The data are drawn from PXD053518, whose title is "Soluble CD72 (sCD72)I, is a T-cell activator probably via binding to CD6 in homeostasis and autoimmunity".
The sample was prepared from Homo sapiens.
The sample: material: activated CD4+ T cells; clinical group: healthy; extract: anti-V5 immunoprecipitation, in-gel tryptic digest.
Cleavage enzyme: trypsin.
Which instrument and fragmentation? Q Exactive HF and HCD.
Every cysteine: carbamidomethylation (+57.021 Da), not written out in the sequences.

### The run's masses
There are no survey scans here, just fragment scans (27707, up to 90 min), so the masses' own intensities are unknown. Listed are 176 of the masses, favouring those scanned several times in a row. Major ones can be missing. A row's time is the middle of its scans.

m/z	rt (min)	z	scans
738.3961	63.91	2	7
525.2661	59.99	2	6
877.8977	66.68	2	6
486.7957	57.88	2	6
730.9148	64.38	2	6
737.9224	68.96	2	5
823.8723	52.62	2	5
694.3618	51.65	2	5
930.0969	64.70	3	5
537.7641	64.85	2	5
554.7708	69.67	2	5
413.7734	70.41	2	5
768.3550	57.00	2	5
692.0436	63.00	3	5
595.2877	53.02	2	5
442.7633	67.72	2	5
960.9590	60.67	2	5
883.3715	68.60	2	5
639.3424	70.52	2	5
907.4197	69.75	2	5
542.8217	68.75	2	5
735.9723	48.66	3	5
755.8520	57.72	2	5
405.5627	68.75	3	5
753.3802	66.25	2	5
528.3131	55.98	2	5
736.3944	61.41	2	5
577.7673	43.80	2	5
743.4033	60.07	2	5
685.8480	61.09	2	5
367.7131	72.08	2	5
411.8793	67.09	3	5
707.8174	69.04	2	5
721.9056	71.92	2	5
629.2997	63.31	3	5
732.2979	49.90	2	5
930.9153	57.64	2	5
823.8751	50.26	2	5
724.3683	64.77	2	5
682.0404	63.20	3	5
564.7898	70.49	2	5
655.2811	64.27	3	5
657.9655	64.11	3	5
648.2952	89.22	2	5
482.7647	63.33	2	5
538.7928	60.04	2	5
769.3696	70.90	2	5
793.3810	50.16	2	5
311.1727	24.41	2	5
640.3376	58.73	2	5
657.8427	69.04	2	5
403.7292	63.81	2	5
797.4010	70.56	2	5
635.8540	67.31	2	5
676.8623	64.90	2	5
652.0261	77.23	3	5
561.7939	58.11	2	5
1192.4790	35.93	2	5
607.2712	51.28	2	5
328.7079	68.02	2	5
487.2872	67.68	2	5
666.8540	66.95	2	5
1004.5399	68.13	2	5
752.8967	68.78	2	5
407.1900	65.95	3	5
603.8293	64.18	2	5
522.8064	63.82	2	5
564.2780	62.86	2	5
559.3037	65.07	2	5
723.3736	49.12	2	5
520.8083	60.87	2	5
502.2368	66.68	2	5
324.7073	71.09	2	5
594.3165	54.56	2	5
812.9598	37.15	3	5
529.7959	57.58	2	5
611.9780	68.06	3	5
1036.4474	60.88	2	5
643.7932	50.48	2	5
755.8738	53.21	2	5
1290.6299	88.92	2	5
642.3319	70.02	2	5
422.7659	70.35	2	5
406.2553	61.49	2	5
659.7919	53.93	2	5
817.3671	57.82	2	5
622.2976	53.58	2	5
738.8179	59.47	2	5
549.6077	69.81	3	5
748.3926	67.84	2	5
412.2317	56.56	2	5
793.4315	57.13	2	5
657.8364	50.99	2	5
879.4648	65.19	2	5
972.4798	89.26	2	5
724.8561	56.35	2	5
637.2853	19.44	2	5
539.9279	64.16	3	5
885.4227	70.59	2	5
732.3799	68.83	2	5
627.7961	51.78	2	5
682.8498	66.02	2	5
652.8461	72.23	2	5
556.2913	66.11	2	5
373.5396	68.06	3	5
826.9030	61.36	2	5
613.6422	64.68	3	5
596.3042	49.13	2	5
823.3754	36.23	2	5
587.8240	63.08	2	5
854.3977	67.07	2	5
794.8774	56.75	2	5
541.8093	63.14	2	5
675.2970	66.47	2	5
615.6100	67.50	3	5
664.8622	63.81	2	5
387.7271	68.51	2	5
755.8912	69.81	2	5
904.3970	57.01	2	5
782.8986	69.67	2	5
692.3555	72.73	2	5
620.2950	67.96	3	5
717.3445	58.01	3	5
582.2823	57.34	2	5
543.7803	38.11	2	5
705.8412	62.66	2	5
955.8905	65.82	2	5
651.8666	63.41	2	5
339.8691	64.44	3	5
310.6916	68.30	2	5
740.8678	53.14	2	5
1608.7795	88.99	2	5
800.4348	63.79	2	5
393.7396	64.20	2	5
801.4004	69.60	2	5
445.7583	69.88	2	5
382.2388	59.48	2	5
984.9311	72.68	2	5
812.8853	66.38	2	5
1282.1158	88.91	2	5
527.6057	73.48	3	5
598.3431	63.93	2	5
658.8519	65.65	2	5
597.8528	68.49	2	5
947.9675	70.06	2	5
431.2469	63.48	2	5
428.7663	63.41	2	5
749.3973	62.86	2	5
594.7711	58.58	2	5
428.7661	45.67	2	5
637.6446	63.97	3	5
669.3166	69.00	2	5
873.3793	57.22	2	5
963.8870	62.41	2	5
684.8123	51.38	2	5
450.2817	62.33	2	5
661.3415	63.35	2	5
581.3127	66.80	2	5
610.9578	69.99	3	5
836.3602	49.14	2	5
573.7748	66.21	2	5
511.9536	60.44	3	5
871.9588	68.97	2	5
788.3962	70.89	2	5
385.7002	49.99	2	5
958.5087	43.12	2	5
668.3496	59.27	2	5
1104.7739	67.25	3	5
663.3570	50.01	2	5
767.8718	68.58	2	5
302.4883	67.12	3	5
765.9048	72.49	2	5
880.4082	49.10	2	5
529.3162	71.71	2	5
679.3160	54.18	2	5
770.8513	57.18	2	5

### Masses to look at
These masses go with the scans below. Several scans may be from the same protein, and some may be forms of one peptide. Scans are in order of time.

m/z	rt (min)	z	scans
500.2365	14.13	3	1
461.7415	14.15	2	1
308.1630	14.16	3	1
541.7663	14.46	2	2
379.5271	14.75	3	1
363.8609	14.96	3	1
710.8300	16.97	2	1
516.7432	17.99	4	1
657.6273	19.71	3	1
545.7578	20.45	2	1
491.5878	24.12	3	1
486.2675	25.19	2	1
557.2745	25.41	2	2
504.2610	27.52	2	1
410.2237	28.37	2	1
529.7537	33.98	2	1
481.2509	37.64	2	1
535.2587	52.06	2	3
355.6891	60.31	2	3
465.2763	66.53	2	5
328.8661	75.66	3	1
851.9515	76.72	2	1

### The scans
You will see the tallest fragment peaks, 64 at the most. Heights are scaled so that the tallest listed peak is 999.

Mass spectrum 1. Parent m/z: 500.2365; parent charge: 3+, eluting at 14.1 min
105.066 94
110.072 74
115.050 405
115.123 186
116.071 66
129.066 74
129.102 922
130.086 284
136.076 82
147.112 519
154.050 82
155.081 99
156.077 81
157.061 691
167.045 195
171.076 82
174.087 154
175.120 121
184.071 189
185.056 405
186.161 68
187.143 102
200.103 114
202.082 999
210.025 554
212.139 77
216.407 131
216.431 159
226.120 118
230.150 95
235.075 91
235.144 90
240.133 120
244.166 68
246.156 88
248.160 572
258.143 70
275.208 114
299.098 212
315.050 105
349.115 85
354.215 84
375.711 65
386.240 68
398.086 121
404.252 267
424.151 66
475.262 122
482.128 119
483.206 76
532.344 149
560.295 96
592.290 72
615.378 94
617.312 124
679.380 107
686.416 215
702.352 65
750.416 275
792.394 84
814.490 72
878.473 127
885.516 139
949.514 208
Peptide: SNNSM(ox)AQAM(ox)KGVTK (confident, 99%)
Protein: Charged multivesicular body protein 2a (CHMP2A, O43633)
Labelled peaks:
105.066 94 unassigned
110.072 74 unassigned
115.050 405 unassigned
115.123 186 unassigned
116.071 66 y2-NH3++
129.066 74 unassigned
129.102 922 y1-H2O+
130.086 284 y1-NH3+
136.076 82 unassigned
147.112 519 y1+
154.050 82 unassigned
155.081 99 unassigned
156.077 81 unassigned
157.061 691 unassigned
167.045 195 unassigned
171.076 82 unassigned
174.087 154 a2+
175.120 121 unassigned
184.071 189 b2-H2O+
185.056 405 b2-NH3+
186.161 68 unassigned
187.143 102 unassigned
200.103 114 int. AQ
202.082 999 b2+
210.025 554 unassigned
212.139 77 unassigned
216.407 131 unassigned
216.431 159 unassigned
226.120 118 unassigned
230.150 95 y2-H2O+
235.075 91 int. SM(ox)
235.144 90 unassigned
240.133 120 int. GVT-H2O
244.166 68 unassigned
246.156 88 unassigned
248.160 572 y2+
258.143 70 int. GVT
275.208 114 unassigned
299.098 212 b3-NH3+
315.050 105 unassigned
349.115 85 int. NSM(ox)
354.215 84 unassigned
375.711 65 y7++
386.240 68 y4-H2O+
398.086 121 unassigned
404.252 267 y4+
424.151 66 unassigned
475.262 122 y9++
482.128 119 unassigned
483.206 76 unassigned
532.344 149 y5+
560.295 96 y11-CH4SO++
592.290 72 y11++
615.378 94 y6-CH4SO+
617.312 124 unassigned
679.380 107 y6+
686.416 215 y7-CH4SO+
702.352 65 unassigned
750.416 275 y7+
792.394 84 unassigned
814.490 72 unassigned
878.473 127 y8+
885.516 139 y9-CH4SO+
949.514 208 y9+

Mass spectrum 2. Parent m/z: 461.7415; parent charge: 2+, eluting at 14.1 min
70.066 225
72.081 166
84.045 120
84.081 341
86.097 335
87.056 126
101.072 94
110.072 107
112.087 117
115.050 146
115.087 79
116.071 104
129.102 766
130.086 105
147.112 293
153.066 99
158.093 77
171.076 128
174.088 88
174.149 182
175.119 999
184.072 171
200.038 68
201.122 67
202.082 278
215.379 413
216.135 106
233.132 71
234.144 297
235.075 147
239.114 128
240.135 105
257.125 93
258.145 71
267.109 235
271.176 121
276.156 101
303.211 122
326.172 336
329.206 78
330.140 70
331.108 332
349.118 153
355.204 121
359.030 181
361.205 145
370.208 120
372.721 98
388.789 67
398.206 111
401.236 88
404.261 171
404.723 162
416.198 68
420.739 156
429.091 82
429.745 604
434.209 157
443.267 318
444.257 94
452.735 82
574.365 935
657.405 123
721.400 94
Peptide: GGSM(ox)LGTKR (confident, 99%)
Protein: ATP-dependent 6-phosphofructokinase, liver type (PFKL, P17858)
Labelled peaks:
70.066 225 unassigned
72.081 166 unassigned
84.045 120 unassigned
84.081 341 K-NH3 immonium
86.097 335 L/I immonium
87.056 126 a2+
101.072 94 unassigned
110.072 107 unassigned
112.087 117 R-NH3 immonium
115.050 146 b2+
115.087 79 unassigned
116.071 104 unassigned
129.102 766 unassigned
130.086 105 unassigned
147.112 293 unassigned
153.066 99 unassigned
158.093 77 y1-NH3+
171.076 128 unassigned
174.088 88 a3+
174.149 182 unassigned
175.119 999 y1+
184.072 171 b3-H2O+
200.038 68 unassigned
201.122 67 unassigned
202.082 278 b3+
215.379 413 unassigned
216.135 106 unassigned
233.132 71 unassigned
234.144 297 unassigned
235.075 147 unassigned
239.114 128 unassigned
240.135 105 unassigned
257.125 93 unassigned
258.145 71 unassigned
267.109 235 unassigned
271.176 121 unassigned
276.156 101 unassigned
303.211 122 y2+
326.172 336 unassigned
329.206 78 y6-CH4SO++
330.140 70 unassigned
331.108 332 b4-H2O+
349.118 153 b4+
355.204 121 unassigned
359.030 181 unassigned
361.205 145 y6++
370.208 120 unassigned
372.721 98 y7-CH4SO++
388.789 67 unassigned
398.206 111 b5-CH4SO+
401.236 88 unassigned
404.261 171 y3+
404.723 162 y7++
416.198 68 unassigned
420.739 156 unassigned
429.091 82 unassigned
429.745 604 precursor-CH4SO++
434.209 157 unassigned
443.267 318 y4-H2O+
444.257 94 y4-NH3+
452.735 82 precursor-H2O++
574.365 935 y5+
657.405 123 y6-CH4SO+
721.400 94 y6+

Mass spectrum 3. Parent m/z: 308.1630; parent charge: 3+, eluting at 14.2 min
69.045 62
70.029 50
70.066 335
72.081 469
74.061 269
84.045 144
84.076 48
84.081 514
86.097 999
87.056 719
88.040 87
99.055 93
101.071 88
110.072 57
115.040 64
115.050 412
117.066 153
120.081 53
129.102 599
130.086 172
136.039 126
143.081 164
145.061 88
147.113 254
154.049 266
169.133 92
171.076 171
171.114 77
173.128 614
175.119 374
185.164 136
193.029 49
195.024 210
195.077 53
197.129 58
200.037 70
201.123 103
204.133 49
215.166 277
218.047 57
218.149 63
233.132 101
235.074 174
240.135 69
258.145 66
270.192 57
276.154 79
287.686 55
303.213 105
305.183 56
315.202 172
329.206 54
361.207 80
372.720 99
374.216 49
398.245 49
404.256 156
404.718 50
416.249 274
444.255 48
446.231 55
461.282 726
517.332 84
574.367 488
Same neutral mass as scan 2, at another charge and at about the same time. Shared peaks include scan 2's b2+, y1+, y2+, y3+, y5+, y6++ and y7++.
Peptide: GGSM(ox)LGTKR (confident, 99%)
Protein: ATP-dependent 6-phosphofructokinase, liver type (PFKL, P17858)
Labelled peaks:
69.045 62 unassigned
70.029 50 unassigned
70.066 335 unassigned
72.081 469 unassigned
74.061 269 T immonium
84.045 144 unassigned
84.076 48 unassigned
84.081 514 K-NH3 immonium
86.097 999 L/I immonium
87.056 719 a2+
88.040 87 unassigned
99.055 93 unassigned
101.071 88 unassigned
110.072 57 unassigned
115.040 64 unassigned
115.050 412 b2+
117.066 153 unassigned
120.081 53 unassigned
129.102 599 unassigned
130.086 172 unassigned
136.039 126 unassigned
143.081 164 unassigned
145.061 88 unassigned
147.113 254 unassigned
154.049 266 unassigned
169.133 92 unassigned
171.076 171 unassigned
171.114 77 unassigned
173.128 614 unassigned
175.119 374 y1+
185.164 136 unassigned
193.029 49 unassigned
195.024 210 unassigned
195.077 53 unassigned
197.129 58 unassigned
200.037 70 unassigned
201.123 103 unassigned
204.133 49 unassigned
215.166 277 unassigned
218.047 57 unassigned
218.149 63 unassigned
233.132 101 unassigned
235.074 174 unassigned
240.135 69 unassigned
258.145 66 unassigned
270.192 57 unassigned
276.154 79 unassigned
287.686 55 y5++
303.213 105 y2+
305.183 56 unassigned
315.202 172 unassigned
329.206 54 y6-CH4SO++
361.207 80 y6++
372.720 99 y7-CH4SO++
374.216 49 unassigned
398.245 49 unassigned
404.256 156 y3+
404.718 50 y7++
416.249 274 unassigned
444.255 48 y4-NH3+
446.231 55 unassigned
461.282 726 y4+
517.332 84 unassigned
574.367 488 y5+

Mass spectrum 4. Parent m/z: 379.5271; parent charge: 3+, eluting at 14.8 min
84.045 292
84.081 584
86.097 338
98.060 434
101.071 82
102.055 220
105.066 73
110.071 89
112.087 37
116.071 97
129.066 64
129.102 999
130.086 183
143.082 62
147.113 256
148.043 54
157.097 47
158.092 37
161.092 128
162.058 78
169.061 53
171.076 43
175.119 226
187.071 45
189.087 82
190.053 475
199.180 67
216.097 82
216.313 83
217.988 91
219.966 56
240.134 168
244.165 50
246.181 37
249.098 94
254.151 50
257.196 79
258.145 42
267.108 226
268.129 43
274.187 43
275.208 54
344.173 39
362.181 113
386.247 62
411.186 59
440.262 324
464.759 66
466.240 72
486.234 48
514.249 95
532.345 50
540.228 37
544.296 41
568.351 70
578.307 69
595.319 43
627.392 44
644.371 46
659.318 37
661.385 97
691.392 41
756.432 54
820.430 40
Peptide: TSQEIQM(ox)KR (possible, 45%); else TSQELQM(ox)KR (possible, 45%)
Protein: Phosphatidylinositol 3-kinase regulatory subunit alpha (PIK3R1, P27986) (or a close relative)
Labelled peaks, assuming the first:
84.045 292 E-H2O immonium
84.081 584 K-NH3 immonium
86.097 338 L/I immonium
98.060 434 unassigned
101.071 82 Q immonium
102.055 220 E immonium
105.066 73 unassigned
110.071 89 unassigned
112.087 37 R-NH3 immonium
116.071 97 unassigned
129.066 64 unassigned
129.102 999 unassigned
130.086 183 unassigned
143.082 62 unassigned
147.113 256 unassigned
148.043 54 unassigned
157.097 47 unassigned
158.092 37 y1-NH3+
161.092 128 a2+
162.058 78 unassigned
169.061 53 unassigned
171.076 43 b2-H2O+
175.119 226 y1+
187.071 45 unassigned
189.087 82 b2+
190.053 475 unassigned
199.180 67 unassigned
216.097 82 unassigned
216.313 83 unassigned
217.988 91 unassigned
219.966 56 unassigned
240.134 168 unassigned
244.165 50 unassigned
246.181 37 unassigned
249.098 94 unassigned
254.151 50 unassigned
257.196 79 unassigned
258.145 42 unassigned
267.108 226 unassigned
268.129 43 unassigned
274.187 43 unassigned
275.208 54 unassigned
344.173 39 unassigned
362.181 113 unassigned
386.247 62 y3-CH4SO+
411.186 59 unassigned
440.262 324 unassigned
464.759 66 unassigned
466.240 72 y7-NH3++
486.234 48 unassigned
514.249 95 unassigned
532.345 50 unassigned
540.228 37 unassigned
544.296 41 unassigned
568.351 70 unassigned
578.307 69 y4+
595.319 43 unassigned
627.392 44 y5-CH4SO+
644.371 46 unassigned
659.318 37 unassigned
661.385 97 unassigned
691.392 41 y5+
756.432 54 y6-CH4SO+
820.430 40 y6+

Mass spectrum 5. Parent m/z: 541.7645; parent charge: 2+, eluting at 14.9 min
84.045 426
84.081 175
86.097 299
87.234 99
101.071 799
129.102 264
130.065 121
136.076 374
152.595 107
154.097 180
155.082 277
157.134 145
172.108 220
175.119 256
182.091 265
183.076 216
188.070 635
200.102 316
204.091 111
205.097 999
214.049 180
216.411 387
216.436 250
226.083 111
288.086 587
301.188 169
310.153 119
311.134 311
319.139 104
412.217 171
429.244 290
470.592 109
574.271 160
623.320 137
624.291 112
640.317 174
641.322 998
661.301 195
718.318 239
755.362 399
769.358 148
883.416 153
Peptide: QAQNPDQGPK (confident, 99%)
Protein: Adaptin ear-binding coat-associated protein 2 (NECAP2, Q9NVZ3)
Labelled peaks:
84.045 426 Q-NH3 immonium
84.081 175 K-NH3 immonium
86.097 299 unassigned
87.234 99 unassigned
101.071 799 a1+
129.102 264 y1-H2O+
130.065 121 unassigned
136.076 374 unassigned
152.595 107 unassigned
154.097 180 unassigned
155.082 277 unassigned
157.134 145 unassigned
172.108 220 a2+
175.119 256 unassigned
182.091 265 b2-H2O+
183.076 216 b2-NH3+
188.070 635 unassigned
200.102 316 b2+
204.091 111 unassigned
205.097 999 unassigned
214.049 180 unassigned
216.411 387 unassigned
216.436 250 unassigned
226.083 111 unassigned
288.086 587 unassigned
301.188 169 y3+
310.153 119 b3-H2O+
311.134 311 b3-NH3+
319.139 104 unassigned
412.217 171 y4-NH3+
429.244 290 y4+
470.592 109 unassigned
574.271 160 unassigned
623.320 137 y6-H2O+
624.291 112 y6-NH3+
640.317 174 unassigned
641.322 998 y6+
661.301 195 unassigned
718.318 239 unassigned
755.362 399 y7+
769.358 148 unassigned
883.416 153 y8+

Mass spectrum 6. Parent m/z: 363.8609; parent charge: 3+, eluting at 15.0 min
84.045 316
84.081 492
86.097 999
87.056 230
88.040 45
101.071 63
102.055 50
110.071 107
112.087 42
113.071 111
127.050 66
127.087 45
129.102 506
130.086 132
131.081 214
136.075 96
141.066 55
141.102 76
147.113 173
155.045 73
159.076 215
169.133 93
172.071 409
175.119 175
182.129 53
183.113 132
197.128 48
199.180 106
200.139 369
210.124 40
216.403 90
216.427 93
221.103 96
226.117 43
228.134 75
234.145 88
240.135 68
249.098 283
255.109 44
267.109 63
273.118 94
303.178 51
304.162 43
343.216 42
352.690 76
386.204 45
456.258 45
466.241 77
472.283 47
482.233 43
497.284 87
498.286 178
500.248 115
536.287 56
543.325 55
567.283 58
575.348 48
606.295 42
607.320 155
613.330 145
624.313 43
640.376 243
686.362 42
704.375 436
Peptide: TGNLPANM(ox)KK (confident, 99%)
Protein: Receptor-type tyrosine-protein phosphatase alpha (PTPRA, P18433) (or a close relative)
Labelled peaks:
84.045 316 unassigned
84.081 492 K-NH3 immonium
86.097 999 L/I immonium
87.056 230 N immonium
88.040 45 unassigned
101.071 63 unassigned
102.055 50 unassigned
110.071 107 unassigned
112.087 42 unassigned
113.071 111 unassigned
127.050 66 unassigned
127.087 45 unassigned
129.102 506 y1-H2O+
130.086 132 y1-NH3+
131.081 214 a2+
136.075 96 unassigned
141.066 55 b2-H2O+
141.102 76 unassigned
147.113 173 y1+
155.045 73 unassigned
159.076 215 b2+
169.133 93 unassigned
172.071 409 unassigned
175.119 175 unassigned
182.129 53 unassigned
183.113 132 unassigned
197.128 48 unassigned
199.180 106 unassigned
200.139 369 unassigned
210.124 40 unassigned
216.403 90 unassigned
216.427 93 unassigned
221.103 96 unassigned
226.117 43 unassigned
228.134 75 unassigned
234.145 88 unassigned
240.135 68 unassigned
249.098 283 unassigned
255.109 44 b3-H2O+
267.109 63 unassigned
273.118 94 b3+
303.178 51 unassigned
304.162 43 y5++
343.216 42 unassigned
352.690 76 y6++
386.204 45 b4+
456.258 45 unassigned
466.241 77 unassigned
472.283 47 y4-CH4SO+
482.233 43 unassigned
497.284 87 unassigned
498.286 178 unassigned
500.248 115 unassigned
536.287 56 y4+
543.325 55 y5-CH4SO+
567.283 58 unassigned
575.348 48 unassigned
606.295 42 unassigned
607.320 155 y5+
613.330 145 unassigned
624.313 43 unassigned
640.376 243 y6-CH4SO+
686.362 42 unassigned
704.375 436 y6+

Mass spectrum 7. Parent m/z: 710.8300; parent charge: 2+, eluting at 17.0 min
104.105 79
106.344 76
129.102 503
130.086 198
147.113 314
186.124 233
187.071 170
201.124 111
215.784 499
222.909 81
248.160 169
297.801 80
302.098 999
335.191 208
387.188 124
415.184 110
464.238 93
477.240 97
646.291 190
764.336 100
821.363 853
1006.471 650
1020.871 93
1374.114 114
Peptide: ADDLGKGGNEESTK (confident, 99%)
Protein: Superoxide dismutase [Cu-Zn] (SOD1, P00441)
Labelled peaks:
104.105 79 unassigned
106.344 76 unassigned
129.102 503 y1-H2O+
130.086 198 y1-NH3+
147.113 314 y1+
186.124 233 int. GK
187.071 170 b2+
201.124 111 unassigned
215.784 499 unassigned
222.909 81 unassigned
248.160 169 y2+
297.801 80 unassigned
302.098 999 b3+
335.191 208 y3+
387.188 124 a4+
415.184 110 b4+
464.238 93 y4+
477.240 97 unassigned
646.291 190 unassigned
764.336 100 y7+
821.363 853 y8+
1006.471 650 y10+
1020.871 93 unassigned
1374.114 114 unassigned

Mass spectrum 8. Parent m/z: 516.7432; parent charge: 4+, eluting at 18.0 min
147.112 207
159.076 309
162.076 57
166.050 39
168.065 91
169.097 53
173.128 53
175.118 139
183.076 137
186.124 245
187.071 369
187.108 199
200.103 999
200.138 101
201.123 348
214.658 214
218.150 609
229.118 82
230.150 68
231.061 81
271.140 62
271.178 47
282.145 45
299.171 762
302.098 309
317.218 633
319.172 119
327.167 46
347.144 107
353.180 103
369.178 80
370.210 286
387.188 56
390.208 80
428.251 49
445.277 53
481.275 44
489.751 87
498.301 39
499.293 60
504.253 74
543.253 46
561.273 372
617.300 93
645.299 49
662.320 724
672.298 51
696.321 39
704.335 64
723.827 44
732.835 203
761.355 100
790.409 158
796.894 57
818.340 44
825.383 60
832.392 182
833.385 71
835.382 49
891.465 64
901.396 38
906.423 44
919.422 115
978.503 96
Compared with scan 7, the neutral mass is about 643.30 Da heavier. Shared peaks include that scan's b2+ and b3+. Moved by the same mass: that scan's y1+ to 790.409 (y8+ here), y2+ to 891.465 (y9+ here), y3+ to 978.503 (y10+ here).
Peptide: ADDLGKGGNEESTKTGNAGSR (confident, 99%)
Protein: Superoxide dismutase [Cu-Zn] (SOD1, P00441)
Labelled peaks:
147.112 207 unassigned
159.076 309 a2+
162.076 57 unassigned
166.050 39 unassigned
168.065 91 unassigned
169.097 53 unassigned
173.128 53 unassigned
175.118 139 y1+
183.076 137 unassigned
186.124 245 unassigned
187.071 369 b2+
187.108 199 unassigned
200.103 999 unassigned
200.138 101 unassigned
201.123 348 unassigned
214.658 214 unassigned
218.150 609 unassigned
229.118 82 unassigned
230.150 68 unassigned
231.061 81 unassigned
271.140 62 unassigned
271.178 47 unassigned
282.145 45 unassigned
299.171 762 unassigned
302.098 309 b3+
317.218 633 unassigned
319.172 119 y3+
327.167 46 unassigned
347.144 107 unassigned
353.180 103 unassigned
369.178 80 unassigned
370.210 286 unassigned
387.188 56 unassigned
390.208 80 y4+
428.251 49 unassigned
445.277 53 unassigned
481.275 44 unassigned
489.751 87 y10++
498.301 39 unassigned
499.293 60 unassigned
504.253 74 y5+
543.253 46 unassigned
561.273 372 y6+
617.300 93 unassigned
645.299 49 y7-NH3+
662.320 724 y7+
672.298 51 unassigned
696.321 39 b8-H2O+
704.335 64 y14++
723.827 44 y15-H2O++
732.835 203 y15++
761.355 100 unassigned
790.409 158 y8+
796.894 57 y16++
818.340 44 unassigned
825.383 60 y17++
832.392 182 unassigned
833.385 71 unassigned
835.382 49 unassigned
891.465 64 y9+
901.396 38 unassigned
906.423 44 unassigned
919.422 115 unassigned
978.503 96 y10+
Probable second peptide in the scan: ISAGSGGQAER, charge 2, m/z 516.76; its peaks: 201.123 -> b2+ | 617.300 -> y6+ | 761.355 -> y8+ | 832.392 -> y9+ | 919.422 -> y10+

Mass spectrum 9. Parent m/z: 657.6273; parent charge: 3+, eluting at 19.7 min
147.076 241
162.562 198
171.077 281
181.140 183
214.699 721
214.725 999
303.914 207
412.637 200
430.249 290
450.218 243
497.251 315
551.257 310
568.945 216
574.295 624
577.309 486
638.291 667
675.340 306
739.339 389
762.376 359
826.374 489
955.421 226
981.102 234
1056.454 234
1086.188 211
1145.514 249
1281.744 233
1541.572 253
Peptide: EQTRPSCSAGASTSTAM(ox)GR (probable, 90%)
Protein: Pyrin and HIN domain-containing protein 1 (PYHIN1, Q6K0P9)
Labelled peaks:
147.076 241 unassigned
162.562 198 unassigned
171.077 281 unassigned
181.140 183 unassigned
214.699 721 unassigned
214.725 999 unassigned
303.914 207 unassigned
412.637 200 unassigned
430.249 290 unassigned
450.218 243 y4+
497.251 315 b4-H2O+
551.257 310 y5+
568.945 216 unassigned
574.295 624 y6-CH4SO+
577.309 486 unassigned
638.291 667 y6+
675.340 306 y7-CH4SO+
739.339 389 y7+
762.376 359 y8-CH4SO+
826.374 489 y8+
955.421 226 unassigned
981.102 234 unassigned
1056.454 234 b10-H2O+
1086.188 211 unassigned
1145.514 249 b11+
1281.744 233 unassigned
1541.572 253 unassigned

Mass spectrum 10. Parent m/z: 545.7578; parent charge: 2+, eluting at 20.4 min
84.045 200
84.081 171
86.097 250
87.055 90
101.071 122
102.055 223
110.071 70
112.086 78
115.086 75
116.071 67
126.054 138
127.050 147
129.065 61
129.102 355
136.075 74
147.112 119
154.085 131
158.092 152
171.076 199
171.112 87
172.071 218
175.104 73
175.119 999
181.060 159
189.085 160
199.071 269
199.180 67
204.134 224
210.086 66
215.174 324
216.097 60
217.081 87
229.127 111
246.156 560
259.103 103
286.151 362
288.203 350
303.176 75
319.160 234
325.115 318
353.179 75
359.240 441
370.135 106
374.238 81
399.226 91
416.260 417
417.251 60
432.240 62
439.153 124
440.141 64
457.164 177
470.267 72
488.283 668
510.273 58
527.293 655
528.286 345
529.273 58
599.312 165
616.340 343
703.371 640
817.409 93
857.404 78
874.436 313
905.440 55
Peptide: ESGNSQELAR (confident, 99%)
Protein: RNA N(6)-adenosine-methyltransferase METTL16 (METTL16, Q86W50)
Labelled peaks:
84.045 200 E-H2O immonium
84.081 171 unassigned
86.097 250 L/I immonium
87.055 90 N immonium
101.071 122 Q immonium
102.055 223 a1+
110.071 70 unassigned
112.086 78 R-NH3 immonium
115.086 75 unassigned
116.071 67 unassigned
126.054 138 unassigned
127.050 147 unassigned
129.065 61 unassigned
129.102 355 unassigned
136.075 74 unassigned
147.112 119 unassigned
154.085 131 unassigned
158.092 152 y1-NH3+
171.076 199 unassigned
171.112 87 unassigned
172.071 218 int. GN
175.104 73 unassigned
175.119 999 y1+
181.060 159 unassigned
189.085 160 a2+
199.071 269 b2-H2O+
199.180 67 unassigned
204.134 224 unassigned
210.086 66 unassigned
215.174 324 unassigned
216.097 60 int. SQ
217.081 87 b2+
229.127 111 y2-NH3+
246.156 560 y2+
259.103 103 int. SGN
286.151 362 unassigned
288.203 350 unassigned
303.176 75 unassigned
319.160 234 unassigned
325.115 318 unassigned
353.179 75 unassigned
359.240 441 y3+
370.135 106 b4-H2O+
374.238 81 unassigned
399.226 91 unassigned
416.260 417 unassigned
417.251 60 unassigned
432.240 62 unassigned
439.153 124 unassigned
440.141 64 unassigned
457.164 177 b5-H2O+
470.267 72 y4-H2O+
488.283 668 y4+
510.273 58 unassigned
527.293 655 unassigned
528.286 345 unassigned
529.273 58 unassigned
599.312 165 y5-NH3+
616.340 343 y5+
703.371 640 y6+
817.409 93 y7+
857.404 78 y8-NH3+
874.436 313 y8+
905.440 55 unassigned

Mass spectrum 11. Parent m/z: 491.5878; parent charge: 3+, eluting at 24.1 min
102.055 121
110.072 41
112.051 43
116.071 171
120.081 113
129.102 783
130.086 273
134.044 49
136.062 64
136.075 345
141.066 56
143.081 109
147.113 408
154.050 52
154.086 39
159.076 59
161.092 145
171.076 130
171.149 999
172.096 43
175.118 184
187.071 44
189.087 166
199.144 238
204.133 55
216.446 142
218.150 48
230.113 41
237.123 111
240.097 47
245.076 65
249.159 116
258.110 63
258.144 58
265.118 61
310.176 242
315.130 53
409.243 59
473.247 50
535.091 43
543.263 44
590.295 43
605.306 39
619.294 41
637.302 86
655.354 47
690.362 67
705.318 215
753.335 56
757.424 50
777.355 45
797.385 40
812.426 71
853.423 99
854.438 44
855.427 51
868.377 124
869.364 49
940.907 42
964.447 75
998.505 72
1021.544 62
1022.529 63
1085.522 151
Peptide: VVSTSGEQM(ox)KVYK via the M+1 peak (confident, 99%)
Protein: DNA-binding protein Ikaros (IKZF1, Q13422)
Labelled peaks:
102.055 121 E immonium
110.072 41 unassigned
112.051 43 unassigned
116.071 171 unassigned
120.081 113 unassigned
129.102 783 y1-H2O+
130.086 273 y1-NH3+
134.044 49 unassigned
136.062 64 unassigned
136.075 345 Y immonium
141.066 56 unassigned
143.081 109 unassigned
147.113 408 y1+
154.050 52 unassigned
154.086 39 unassigned
159.076 59 unassigned
161.092 145 unassigned
171.076 130 unassigned
171.149 999 a2+
172.096 43 unassigned
175.118 184 unassigned
187.071 44 unassigned
189.087 166 unassigned
199.144 238 b2+
204.133 55 unassigned
216.446 142 unassigned
218.150 48 unassigned
230.113 41 unassigned
237.123 111 unassigned
240.097 47 unassigned
245.076 65 unassigned
249.159 116 unassigned
258.110 63 unassigned
258.144 58 unassigned
265.118 61 unassigned
310.176 242 y2+
315.130 53 int. GEQ
409.243 59 y3+
473.247 50 unassigned
535.091 43 unassigned
543.263 44 y9++
590.295 43 unassigned
605.306 39 y11-CH4SO++
619.294 41 unassigned
637.302 86 y11++
655.354 47 unassigned
690.362 67 unassigned
705.318 215 unassigned
753.335 56 unassigned
757.424 50 unassigned
777.355 45 unassigned
797.385 40 unassigned
812.426 71 y6+
853.423 99 unassigned
854.438 44 unassigned
855.427 51 unassigned
868.377 124 unassigned
869.364 49 unassigned
940.907 42 unassigned
964.447 75 unassigned
998.505 72 y8+
1021.544 62 unassigned
1022.529 63 unassigned
1085.522 151 y9+

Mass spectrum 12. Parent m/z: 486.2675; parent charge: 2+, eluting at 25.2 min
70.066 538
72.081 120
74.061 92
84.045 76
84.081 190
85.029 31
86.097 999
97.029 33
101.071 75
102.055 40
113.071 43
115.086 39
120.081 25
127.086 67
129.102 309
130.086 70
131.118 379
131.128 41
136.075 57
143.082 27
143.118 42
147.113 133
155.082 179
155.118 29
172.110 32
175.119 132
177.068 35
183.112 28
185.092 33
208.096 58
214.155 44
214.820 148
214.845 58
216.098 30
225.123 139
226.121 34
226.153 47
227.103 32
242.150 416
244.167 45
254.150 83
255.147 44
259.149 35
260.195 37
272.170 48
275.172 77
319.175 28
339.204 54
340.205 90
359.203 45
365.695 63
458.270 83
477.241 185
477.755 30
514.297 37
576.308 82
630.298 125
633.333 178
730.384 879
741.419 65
Peptide: LQPGVGTSGR (confident, 99%)
Protein: LIX1-like protein (LIX1L, Q8IVB5)
Labelled peaks:
70.066 538 P immonium
72.081 120 V immonium
74.061 92 T immonium
84.045 76 Q-NH3 immonium
84.081 190 unassigned
85.029 31 unassigned
86.097 999 L/I immonium
97.029 33 unassigned
101.071 75 Q immonium
102.055 40 unassigned
113.071 43 unassigned
115.086 39 unassigned
120.081 25 unassigned
127.086 67 int. PG-CO
129.102 309 unassigned
130.086 70 unassigned
131.118 379 unassigned
131.128 41 unassigned
136.075 57 unassigned
143.082 27 unassigned
143.118 42 unassigned
147.113 133 unassigned
155.082 179 int. PG
155.118 29 unassigned
172.110 32 unassigned
175.119 132 y1+
177.068 35 unassigned
183.112 28 unassigned
185.092 33 unassigned
208.096 58 unassigned
214.155 44 a2+
214.820 148 unassigned
214.845 58 unassigned
216.098 30 unassigned
225.123 139 b2-NH3+
226.121 34 int. QP
226.153 47 unassigned
227.103 32 unassigned
242.150 416 b2+
244.167 45 unassigned
254.150 83 int. PGV
255.147 44 unassigned
259.149 35 unassigned
260.195 37 unassigned
272.170 48 unassigned
275.172 77 unassigned
319.175 28 y3+
339.204 54 b3+
340.205 90 unassigned
359.203 45 unassigned
365.695 63 y8++
458.270 83 unassigned
477.241 185 y5+
477.755 30 precursor-NH3++
514.297 37 unassigned
576.308 82 y6+
630.298 125 unassigned
633.333 178 y7+
730.384 879 y8+
741.419 65 unassigned

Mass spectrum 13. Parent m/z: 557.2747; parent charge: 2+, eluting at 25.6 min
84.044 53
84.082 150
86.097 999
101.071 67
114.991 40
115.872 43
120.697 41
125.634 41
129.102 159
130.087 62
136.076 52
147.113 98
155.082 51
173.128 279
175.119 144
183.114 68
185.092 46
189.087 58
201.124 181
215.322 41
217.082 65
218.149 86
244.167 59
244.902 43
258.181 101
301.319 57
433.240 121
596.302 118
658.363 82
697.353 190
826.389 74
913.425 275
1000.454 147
Peptide: LSSETYSQAK (confident, 99%)
Protein: RNA cytosine C(5)-methyltransferase NSUN2 (NSUN2, Q08J23)
Labelled peaks:
84.044 53 E-H2O immonium
84.082 150 K-NH3 immonium
86.097 999 L/I immonium
101.071 67 Q immonium
114.991 40 unassigned
115.872 43 unassigned
120.697 41 unassigned
125.634 41 unassigned
129.102 159 y1-H2O+
130.087 62 y1-NH3+
136.076 52 Y immonium
147.113 98 y1+
155.082 51 unassigned
173.128 279 a2+
175.119 144 unassigned
183.114 68 b2-H2O+
185.092 46 unassigned
189.087 58 int. SE-CO
201.124 181 b2+
215.322 41 unassigned
217.082 65 int. SE
218.149 86 y2+
244.167 59 unassigned
244.902 43 unassigned
258.181 101 unassigned
301.319 57 unassigned
433.240 121 y4+
596.302 118 y5+
658.363 82 unassigned
697.353 190 y6+
826.389 74 y7+
913.425 275 y8+
1000.454 147 y9+

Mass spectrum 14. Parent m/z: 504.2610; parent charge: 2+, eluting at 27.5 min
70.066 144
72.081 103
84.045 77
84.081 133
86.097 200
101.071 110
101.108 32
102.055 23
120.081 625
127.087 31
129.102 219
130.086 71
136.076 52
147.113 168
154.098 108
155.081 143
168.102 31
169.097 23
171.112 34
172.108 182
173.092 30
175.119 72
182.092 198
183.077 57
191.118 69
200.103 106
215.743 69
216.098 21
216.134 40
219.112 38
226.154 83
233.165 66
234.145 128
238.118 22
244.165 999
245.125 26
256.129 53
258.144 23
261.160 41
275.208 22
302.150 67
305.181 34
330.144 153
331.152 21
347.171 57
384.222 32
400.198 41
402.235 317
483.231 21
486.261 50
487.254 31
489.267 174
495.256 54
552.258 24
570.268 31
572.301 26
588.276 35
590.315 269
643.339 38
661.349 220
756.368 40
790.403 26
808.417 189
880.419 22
Peptide: QAFATSPASK (confident, 99%)
Protein: Rho family-interacting cell polarization regulator 2 (RIPOR2, Q9Y4F9)
Labelled peaks:
70.066 144 P immonium
72.081 103 unassigned
84.045 77 Q-NH3 immonium
84.081 133 K-NH3 immonium
86.097 200 unassigned
101.071 110 a1+
101.108 32 K immonium
102.055 23 unassigned
120.081 625 F immonium
127.087 31 unassigned
129.102 219 y1-H2O+
130.086 71 y1-NH3+
136.076 52 unassigned
147.113 168 y1+
154.098 108 unassigned
155.081 143 int. AT-H2O
168.102 31 unassigned
169.097 23 int. PA
171.112 34 unassigned
172.108 182 a2+
173.092 30 int. AT
175.119 72 unassigned
182.092 198 b2-H2O+
183.077 57 b2-NH3+
191.118 69 int. AF-CO
200.103 106 b2+
215.743 69 unassigned
216.098 21 unassigned
216.134 40 y2-H2O+
219.112 38 int. AF
226.154 83 unassigned
233.165 66 unassigned
234.145 128 y2+
238.118 22 int. SPA-H2O
244.165 999 unassigned
245.125 26 unassigned
256.129 53 int. SPA
258.144 23 unassigned
261.160 41 unassigned
275.208 22 unassigned
302.150 67 unassigned
305.181 34 y3+
330.144 153 b3-NH3+
331.152 21 unassigned
347.171 57 b3+
384.222 32 y4-H2O+
400.198 41 b4-H2O+
402.235 317 y4+
483.231 21 unassigned
486.261 50 unassigned
487.254 31 unassigned
489.267 174 y5+
495.256 54 precursor-H2O++
552.258 24 unassigned
570.268 31 unassigned
572.301 26 y6-H2O+
588.276 35 b6-H2O+
590.315 269 y6+
643.339 38 y7-H2O+
661.349 220 y7+
756.368 40 b8-H2O+
790.403 26 y8-H2O+
808.417 189 y8+
880.419 22 unassigned

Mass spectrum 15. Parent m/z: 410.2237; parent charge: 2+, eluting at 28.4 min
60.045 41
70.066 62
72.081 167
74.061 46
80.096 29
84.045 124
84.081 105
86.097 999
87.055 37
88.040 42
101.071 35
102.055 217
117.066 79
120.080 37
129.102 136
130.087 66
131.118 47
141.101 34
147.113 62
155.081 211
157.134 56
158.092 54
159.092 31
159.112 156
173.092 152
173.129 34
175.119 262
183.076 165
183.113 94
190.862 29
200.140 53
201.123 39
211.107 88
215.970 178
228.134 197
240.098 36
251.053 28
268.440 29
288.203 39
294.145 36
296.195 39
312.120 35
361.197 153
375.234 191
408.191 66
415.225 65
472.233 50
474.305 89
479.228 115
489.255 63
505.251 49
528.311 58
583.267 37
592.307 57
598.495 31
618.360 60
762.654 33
Peptide: LNIANM(ox)K (confident, 99%)
Protein: Adaptin ear-binding coat-associated protein 2 (NECAP2, Q9NVZ3)
Labelled peaks:
60.045 41 unassigned
70.066 62 unassigned
72.081 167 unassigned
74.061 46 unassigned
80.096 29 unassigned
84.045 124 unassigned
84.081 105 K-NH3 immonium
86.097 999 L/I immonium
87.055 37 N immonium
88.040 42 unassigned
101.071 35 unassigned
102.055 217 unassigned
117.066 79 unassigned
120.080 37 unassigned
129.102 136 y1-H2O+
130.087 66 y1-NH3+
131.118 47 unassigned
141.101 34 unassigned
147.113 62 y1+
155.081 211 unassigned
157.134 56 unassigned
158.092 54 unassigned
159.092 31 unassigned
159.112 156 unassigned
173.092 152 unassigned
173.129 34 unassigned
175.119 262 unassigned
183.076 165 unassigned
183.113 94 unassigned
190.862 29 unassigned
200.140 53 a2+
201.123 39 unassigned
211.107 88 b2-NH3+
215.970 178 unassigned
228.134 197 b2+
240.098 36 unassigned
251.053 28 unassigned
268.440 29 unassigned
288.203 39 unassigned
294.145 36 y2+
296.195 39 unassigned
312.120 35 unassigned
361.197 153 unassigned
375.234 191 unassigned
408.191 66 y3+
415.225 65 unassigned
472.233 50 unassigned
474.305 89 unassigned
479.228 115 y4+
489.255 63 unassigned
505.251 49 unassigned
528.311 58 y5-CH4SO+
583.267 37 unassigned
592.307 57 y5+
598.495 31 unassigned
618.360 60 unassigned
762.654 33 unassigned

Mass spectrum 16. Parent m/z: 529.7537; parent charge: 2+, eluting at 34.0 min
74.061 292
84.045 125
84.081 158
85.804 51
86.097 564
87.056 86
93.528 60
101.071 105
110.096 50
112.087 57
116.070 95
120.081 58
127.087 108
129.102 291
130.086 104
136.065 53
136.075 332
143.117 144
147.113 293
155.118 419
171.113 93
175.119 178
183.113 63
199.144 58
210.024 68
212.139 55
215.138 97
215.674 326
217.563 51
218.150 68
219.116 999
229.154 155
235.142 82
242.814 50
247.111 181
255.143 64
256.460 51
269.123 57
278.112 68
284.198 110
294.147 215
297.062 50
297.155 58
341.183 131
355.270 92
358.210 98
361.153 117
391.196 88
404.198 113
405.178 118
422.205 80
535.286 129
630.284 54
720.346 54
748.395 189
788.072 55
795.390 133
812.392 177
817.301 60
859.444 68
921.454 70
Peptide: M(ox)VNYIQM(ox)K (confident, 99%)
Protein: Twinfilin-2 (TWF2, Q6IBS0)
Labelled peaks:
74.061 292 unassigned
84.045 125 Q-NH3 immonium
84.081 158 K-NH3 immonium
85.804 51 unassigned
86.097 564 L/I immonium
87.056 86 N immonium
93.528 60 unassigned
101.071 105 Q immonium
110.096 50 unassigned
112.087 57 unassigned
116.070 95 unassigned
120.081 58 unassigned
127.087 108 unassigned
129.102 291 y1-H2O+
130.086 104 y1-NH3+
136.065 53 unassigned
136.075 332 Y immonium
143.117 144 unassigned
147.113 293 y1+
155.118 419 unassigned
171.113 93 unassigned
175.119 178 unassigned
183.113 63 b2-CH4SO+
199.144 58 unassigned
210.024 68 unassigned
212.139 55 unassigned
215.138 97 unassigned
215.674 326 unassigned
217.563 51 unassigned
218.150 68 unassigned
219.116 999 a2+
229.154 155 unassigned
235.142 82 unassigned
242.814 50 unassigned
247.111 181 b2+
255.143 64 unassigned
256.460 51 unassigned
269.123 57 unassigned
278.112 68 unassigned
284.198 110 unassigned
294.147 215 y2+
297.062 50 unassigned
297.155 58 b3-CH4SO+
341.183 131 unassigned
355.270 92 unassigned
358.210 98 y3-CH4SO+
361.153 117 b3+
391.196 88 int. NYI
404.198 113 y3-H2O+
405.178 118 y3-NH3+
422.205 80 y3+
535.286 129 y4+
630.284 54 unassigned
720.346 54 unassigned
748.395 189 y6-CH4SO+
788.072 55 unassigned
795.390 133 unassigned
812.392 177 y6+
817.301 60 unassigned
859.444 68 unassigned
921.454 70 unassigned

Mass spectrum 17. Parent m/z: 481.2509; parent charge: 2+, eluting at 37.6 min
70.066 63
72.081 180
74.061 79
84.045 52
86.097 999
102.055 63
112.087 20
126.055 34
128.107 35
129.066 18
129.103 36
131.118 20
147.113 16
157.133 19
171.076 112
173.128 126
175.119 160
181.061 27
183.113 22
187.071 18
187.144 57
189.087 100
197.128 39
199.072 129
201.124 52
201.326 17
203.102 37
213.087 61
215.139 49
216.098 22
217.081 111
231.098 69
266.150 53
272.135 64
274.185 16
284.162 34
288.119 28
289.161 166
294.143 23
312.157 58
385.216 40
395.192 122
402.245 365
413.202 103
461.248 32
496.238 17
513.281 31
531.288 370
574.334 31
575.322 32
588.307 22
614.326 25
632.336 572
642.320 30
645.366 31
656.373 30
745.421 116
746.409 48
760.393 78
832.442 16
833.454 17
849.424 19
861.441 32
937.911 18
Peptide: ESLTEINR (confident, 99%)
Protein: Rho family-interacting cell polarization regulator 2 (RIPOR2, Q9Y4F9)
Labelled peaks:
70.066 63 unassigned
72.081 180 unassigned
74.061 79 T immonium
84.045 52 E-H2O immonium
86.097 999 L/I immonium
102.055 63 a1+
112.087 20 R-NH3 immonium
126.055 34 unassigned
128.107 35 unassigned
129.066 18 unassigned
129.103 36 unassigned
131.118 20 unassigned
147.113 16 unassigned
157.133 19 unassigned
171.076 112 unassigned
173.128 126 int. SL-CO
175.119 160 y1+
181.061 27 unassigned
183.113 22 int. SL-H2O
187.071 18 unassigned
187.144 57 int. LT-CO
189.087 100 a2+
197.128 39 int. LT-H2O
199.072 129 b2-H2O+
201.124 52 int. SL
201.326 17 unassigned
203.102 37 int. TE-CO
213.087 61 int. TE-H2O
215.139 49 int. LT
216.098 22 unassigned
217.081 111 b2+
231.098 69 int. TE
266.150 53 y4++
272.135 64 y2-NH3+
274.185 16 unassigned
284.162 34 unassigned
288.119 28 unassigned
289.161 166 y2+
294.143 23 unassigned
312.157 58 b3-H2O+
385.216 40 y3-NH3+
395.192 122 unassigned
402.245 365 y3+
413.202 103 b4-H2O+
461.248 32 unassigned
496.238 17 unassigned
513.281 31 y4-H2O+
531.288 370 y4+
574.334 31 unassigned
575.322 32 unassigned
588.307 22 unassigned
614.326 25 y5-H2O+
632.336 572 y5+
642.320 30 unassigned
645.366 31 unassigned
656.373 30 unassigned
745.421 116 y6+
746.409 48 unassigned
760.393 78 unassigned
832.442 16 unassigned
833.454 17 unassigned
849.424 19 unassigned
861.441 32 unassigned
937.911 18 unassigned

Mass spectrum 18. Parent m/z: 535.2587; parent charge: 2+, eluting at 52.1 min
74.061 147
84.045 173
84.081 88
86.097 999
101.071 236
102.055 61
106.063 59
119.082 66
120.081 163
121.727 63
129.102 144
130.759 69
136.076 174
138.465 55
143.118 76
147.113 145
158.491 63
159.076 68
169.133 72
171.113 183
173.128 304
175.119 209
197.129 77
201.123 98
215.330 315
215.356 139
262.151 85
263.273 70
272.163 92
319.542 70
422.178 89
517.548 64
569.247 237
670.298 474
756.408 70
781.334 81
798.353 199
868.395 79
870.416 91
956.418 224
Peptide: LGTQTFCSR (confident, 99%)
Protein: Extended synaptotagmin-1 (ESYT1, Q9BSJ8)
Labelled peaks:
74.061 147 T immonium
84.045 173 Q-NH3 immonium
84.081 88 unassigned
86.097 999 L/I immonium
101.071 236 Q immonium
102.055 61 unassigned
106.063 59 unassigned
119.082 66 unassigned
120.081 163 F immonium
121.727 63 unassigned
129.102 144 unassigned
130.759 69 unassigned
136.076 174 unassigned
138.465 55 unassigned
143.118 76 a2+
147.113 145 unassigned
158.491 63 unassigned
159.076 68 int. GT
169.133 72 unassigned
171.113 183 b2+
173.128 304 unassigned
175.119 209 y1+
197.129 77 unassigned
201.123 98 unassigned
215.330 315 unassigned
215.356 139 unassigned
262.151 85 y2+
263.273 70 unassigned
272.163 92 b3+
319.542 70 unassigned
422.178 89 y3+
517.548 64 unassigned
569.247 237 y4+
670.298 474 y5+
756.408 70 unassigned
781.334 81 y6-NH3+
798.353 199 y6+
868.395 79 unassigned
870.416 91 unassigned
956.418 224 y8+

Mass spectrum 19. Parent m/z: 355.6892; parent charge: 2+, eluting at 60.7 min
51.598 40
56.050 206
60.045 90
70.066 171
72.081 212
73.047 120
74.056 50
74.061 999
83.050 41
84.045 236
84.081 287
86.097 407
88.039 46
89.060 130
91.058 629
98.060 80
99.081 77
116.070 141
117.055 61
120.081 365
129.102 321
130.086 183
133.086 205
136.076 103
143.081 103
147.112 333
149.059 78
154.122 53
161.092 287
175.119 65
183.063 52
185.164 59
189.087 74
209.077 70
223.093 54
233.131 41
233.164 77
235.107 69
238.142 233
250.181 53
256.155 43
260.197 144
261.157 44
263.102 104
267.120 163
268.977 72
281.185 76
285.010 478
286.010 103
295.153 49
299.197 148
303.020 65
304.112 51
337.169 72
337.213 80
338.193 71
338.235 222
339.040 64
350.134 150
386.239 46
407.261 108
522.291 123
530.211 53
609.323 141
Peptide: unidentified

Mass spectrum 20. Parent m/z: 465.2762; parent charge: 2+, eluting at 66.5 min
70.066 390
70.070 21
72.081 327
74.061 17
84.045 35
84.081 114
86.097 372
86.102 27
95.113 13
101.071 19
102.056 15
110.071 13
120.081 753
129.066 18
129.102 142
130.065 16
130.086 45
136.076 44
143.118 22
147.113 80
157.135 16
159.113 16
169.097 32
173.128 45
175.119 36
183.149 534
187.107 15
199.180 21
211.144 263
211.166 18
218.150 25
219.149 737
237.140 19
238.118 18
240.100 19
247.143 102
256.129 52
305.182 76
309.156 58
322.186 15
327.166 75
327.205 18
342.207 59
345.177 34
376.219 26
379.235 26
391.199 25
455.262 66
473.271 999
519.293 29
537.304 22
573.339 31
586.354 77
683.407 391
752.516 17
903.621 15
Peptide: FVPLPASAK (confident, 99%)
Protein: Tapasin (TAPBP, O15533)
Labelled peaks:
70.066 390 P immonium
70.070 21 unassigned
72.081 327 V immonium
74.061 17 unassigned
84.045 35 unassigned
84.081 114 K-NH3 immonium
86.097 372 L/I immonium
86.102 27 unassigned
95.113 13 unassigned
101.071 19 unassigned
102.056 15 unassigned
110.071 13 unassigned
120.081 753 F immonium
129.066 18 unassigned
129.102 142 y1-H2O+
130.065 16 unassigned
130.086 45 y1-NH3+
136.076 44 unassigned
143.118 22 unassigned
147.113 80 y1+
157.135 16 unassigned
159.113 16 unassigned
169.097 32 int. PA
173.128 45 unassigned
175.119 36 unassigned
183.149 534 int. PL-CO
187.107 15 unassigned
199.180 21 unassigned
211.144 263 int. PL
211.166 18 unassigned
218.150 25 y2+
219.149 737 a2+
237.140 19 y5++
238.118 18 int. PAS-H2O
240.100 19 unassigned
247.143 102 b2+
256.129 52 int. PAS
305.182 76 y3+
309.156 58 unassigned
322.186 15 unassigned
327.166 75 int. PASA
327.205 18 unassigned
342.207 59 y7++
345.177 34 unassigned
376.219 26 y4+
379.235 26 int. PLPA
391.199 25 unassigned
455.262 66 y5-H2O+
473.271 999 y5+
519.293 29 unassigned
537.304 22 int. PLPASA
573.339 31 unassigned
586.354 77 y6+
683.407 391 y7+
752.516 17 unassigned
903.621 15 unassigned

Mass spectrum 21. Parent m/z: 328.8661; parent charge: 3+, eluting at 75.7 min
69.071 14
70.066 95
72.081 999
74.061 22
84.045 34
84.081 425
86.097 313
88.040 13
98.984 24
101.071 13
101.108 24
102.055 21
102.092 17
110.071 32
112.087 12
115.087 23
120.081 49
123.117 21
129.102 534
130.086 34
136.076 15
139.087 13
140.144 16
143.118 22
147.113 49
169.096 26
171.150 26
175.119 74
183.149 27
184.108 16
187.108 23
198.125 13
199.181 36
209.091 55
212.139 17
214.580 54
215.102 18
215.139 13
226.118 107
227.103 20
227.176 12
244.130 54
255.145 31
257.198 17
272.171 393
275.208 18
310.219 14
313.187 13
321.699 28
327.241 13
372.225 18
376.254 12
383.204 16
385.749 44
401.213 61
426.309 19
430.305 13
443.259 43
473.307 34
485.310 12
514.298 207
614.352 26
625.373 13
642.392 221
Peptide: VDKKIEPR (confident, 99%)
Labelled peaks:
69.071 14 unassigned
70.066 95 P immonium
72.081 999 V immonium
74.061 22 unassigned
84.045 34 E-H2O immonium
84.081 425 K-NH3 immonium
86.097 313 L/I immonium
88.040 13 D immonium
98.984 24 unassigned
101.071 13 unassigned
101.108 24 K immonium
102.055 21 E immonium
102.092 17 unassigned
110.071 32 unassigned
112.087 12 R-NH3 immonium
115.087 23 unassigned
120.081 49 unassigned
123.117 21 unassigned
129.102 534 unassigned
130.086 34 unassigned
136.076 15 unassigned
139.087 13 unassigned
140.144 16 unassigned
143.118 22 unassigned
147.113 49 unassigned
169.096 26 unassigned
171.150 26 unassigned
175.119 74 y1+
183.149 27 unassigned
184.108 16 unassigned
187.108 23 a2+
198.125 13 unassigned
199.181 36 unassigned
209.091 55 int. EP-H2O
212.139 17 unassigned
214.580 54 unassigned
215.102 18 b2+
215.139 13 unassigned
226.118 107 unassigned
227.103 20 int. EP
227.176 12 unassigned
244.130 54 int. DK
255.145 31 y2-NH3+
257.198 17 int. KK
272.171 393 y2+
275.208 18 unassigned
310.219 14 unassigned
313.187 13 y5-NH3++
321.699 28 y5++
327.241 13 unassigned
372.225 18 int. DKK
376.254 12 unassigned
383.204 16 y3-H2O+
385.749 44 y6++
401.213 61 y3+
426.309 19 unassigned
430.305 13 unassigned
443.259 43 y7++
473.307 34 unassigned
485.310 12 int. DKKI
514.298 207 y4+
614.352 26 unassigned
625.373 13 unassigned
642.392 221 y5+

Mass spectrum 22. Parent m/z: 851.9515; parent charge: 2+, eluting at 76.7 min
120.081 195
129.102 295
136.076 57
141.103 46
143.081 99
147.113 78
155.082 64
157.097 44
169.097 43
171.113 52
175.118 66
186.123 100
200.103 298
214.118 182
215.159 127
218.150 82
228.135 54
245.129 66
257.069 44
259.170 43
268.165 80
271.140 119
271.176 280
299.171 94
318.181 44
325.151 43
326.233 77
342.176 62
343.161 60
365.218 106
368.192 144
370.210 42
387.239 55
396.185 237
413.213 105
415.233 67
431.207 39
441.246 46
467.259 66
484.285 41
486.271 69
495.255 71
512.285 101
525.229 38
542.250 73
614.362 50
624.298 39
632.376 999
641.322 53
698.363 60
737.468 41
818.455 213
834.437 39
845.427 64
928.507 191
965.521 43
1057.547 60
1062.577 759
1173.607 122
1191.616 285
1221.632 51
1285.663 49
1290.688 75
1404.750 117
Peptide: AAGVNVEPFWPGLFAK (confident, 99%)
Protein: Large ribosomal subunit protein P1 (RPLP1, P05386)
Labelled peaks:
120.081 195 F immonium
129.102 295 y1-H2O+
136.076 57 unassigned
141.103 46 unassigned
143.081 99 b2+
147.113 78 y1+
155.082 64 int. PG
157.097 44 int. GV
169.097 43 unassigned
171.113 52 int. GL
175.118 66 unassigned
186.123 100 int. VN-CO
200.103 298 b3+
214.118 182 int. VN
215.159 127 unassigned
218.150 82 y2+
228.135 54 int. AGV
245.129 66 int. PF
257.069 44 unassigned
259.170 43 unassigned
268.165 80 int. PGL
271.140 119 int. GVN
271.176 280 a4+
299.171 94 b4+
318.181 44 int. GLF
325.151 43 int. NVE-H2O
326.233 77 unassigned
342.176 62 int. AGVN
343.161 60 int. NVE
365.218 106 y3+
368.192 144 unassigned
370.210 42 int. GVNV
387.239 55 unassigned
396.185 237 b5-NH3+
413.213 105 b5+
415.233 67 int. PGLF
431.207 39 int. PFW
441.246 46 unassigned
467.259 66 unassigned
484.285 41 a6+
486.271 69 int. PGLFA
495.255 71 b6-NH3+
512.285 101 b6+
525.229 38 unassigned
542.250 73 unassigned
614.362 50 unassigned
624.298 39 b7-NH3+
632.376 999 y6+
641.322 53 b7+
698.363 60 int. PFWPGL
737.468 41 unassigned
818.455 213 y7+
834.437 39 unassigned
845.427 64 unassigned
928.507 191 unassigned
965.521 43 y8+
1057.547 60 unassigned
1062.577 759 y9+
1173.607 122 y10-H2O+
1191.616 285 y10+
1221.632 51 unassigned
1285.663 49 unassigned
1290.688 75 y11+
1404.750 117 unassigned

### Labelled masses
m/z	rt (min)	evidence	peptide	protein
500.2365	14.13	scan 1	SNNSM(ox)AQAM(ox)KGVTK	CHMP2A
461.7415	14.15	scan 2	GGSM(ox)LGTKR	PFKL
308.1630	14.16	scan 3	GGSM(ox)LGTKR	PFKL
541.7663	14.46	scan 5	QAQNPDQGPK	NECAP2
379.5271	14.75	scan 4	TSQEIQM(ox)KR (I or L uncertain)	PIK3R1 (or a close relative)
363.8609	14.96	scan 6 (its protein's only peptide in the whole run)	TGNLPANM(ox)KK	PTPRA (or a close relative) (rests on one peptide)
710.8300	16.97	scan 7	ADDLGKGGNEESTK	SOD1
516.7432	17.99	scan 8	ADDLGKGGNEESTKTGNAGSR	SOD1
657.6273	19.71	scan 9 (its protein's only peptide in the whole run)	EQTRPSCSAGASTSTAM(ox)GR	PYHIN1 (rests on one peptide)
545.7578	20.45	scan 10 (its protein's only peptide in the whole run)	ESGNSQELAR	METTL16 (rests on one peptide)
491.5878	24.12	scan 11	VVSTSGEQM(ox)KVYK via the M+1 peak	IKZF1
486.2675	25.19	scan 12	LQPGVGTSGR	LIX1L
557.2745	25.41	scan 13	LSSETYSQAK	NSUN2
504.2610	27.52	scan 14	QAFATSPASK	RIPOR2
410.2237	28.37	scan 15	LNIANM(ox)K	NECAP2
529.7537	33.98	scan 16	M(ox)VNYIQM(ox)K	TWF2
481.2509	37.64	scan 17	ESLTEINR	RIPOR2
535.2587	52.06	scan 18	LGTQTFCSR	ESYT1
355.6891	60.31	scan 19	unknown	-
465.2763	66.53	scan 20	FVPLPASAK	TAPBP
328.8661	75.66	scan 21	VDKKIEPR	-
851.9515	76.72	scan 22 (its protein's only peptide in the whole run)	AAGVNVEPFWPGLFAK	RPLP1 (rests on one peptide)

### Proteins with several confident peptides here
- Scans 5 and 15: 2 peptides of Adaptin ear-binding coat-associated protein 2 (NECAP2, Q9NVZ3). These scans cover residues 138-147 and 160-166 of its 263 residues.
- Scans 7 and 8: 2 peptides of Superoxide dismutase [Cu-Zn] (SOD1, P00441). These scans cover residues 124-144 of its 154 residues.
- Scans 14 and 17: 2 peptides of Rho family-interacting cell polarization regulator 2 (RIPOR2, Q9Y4F9). These scans cover residues 161-170 and 174-181 of its 1068 residues.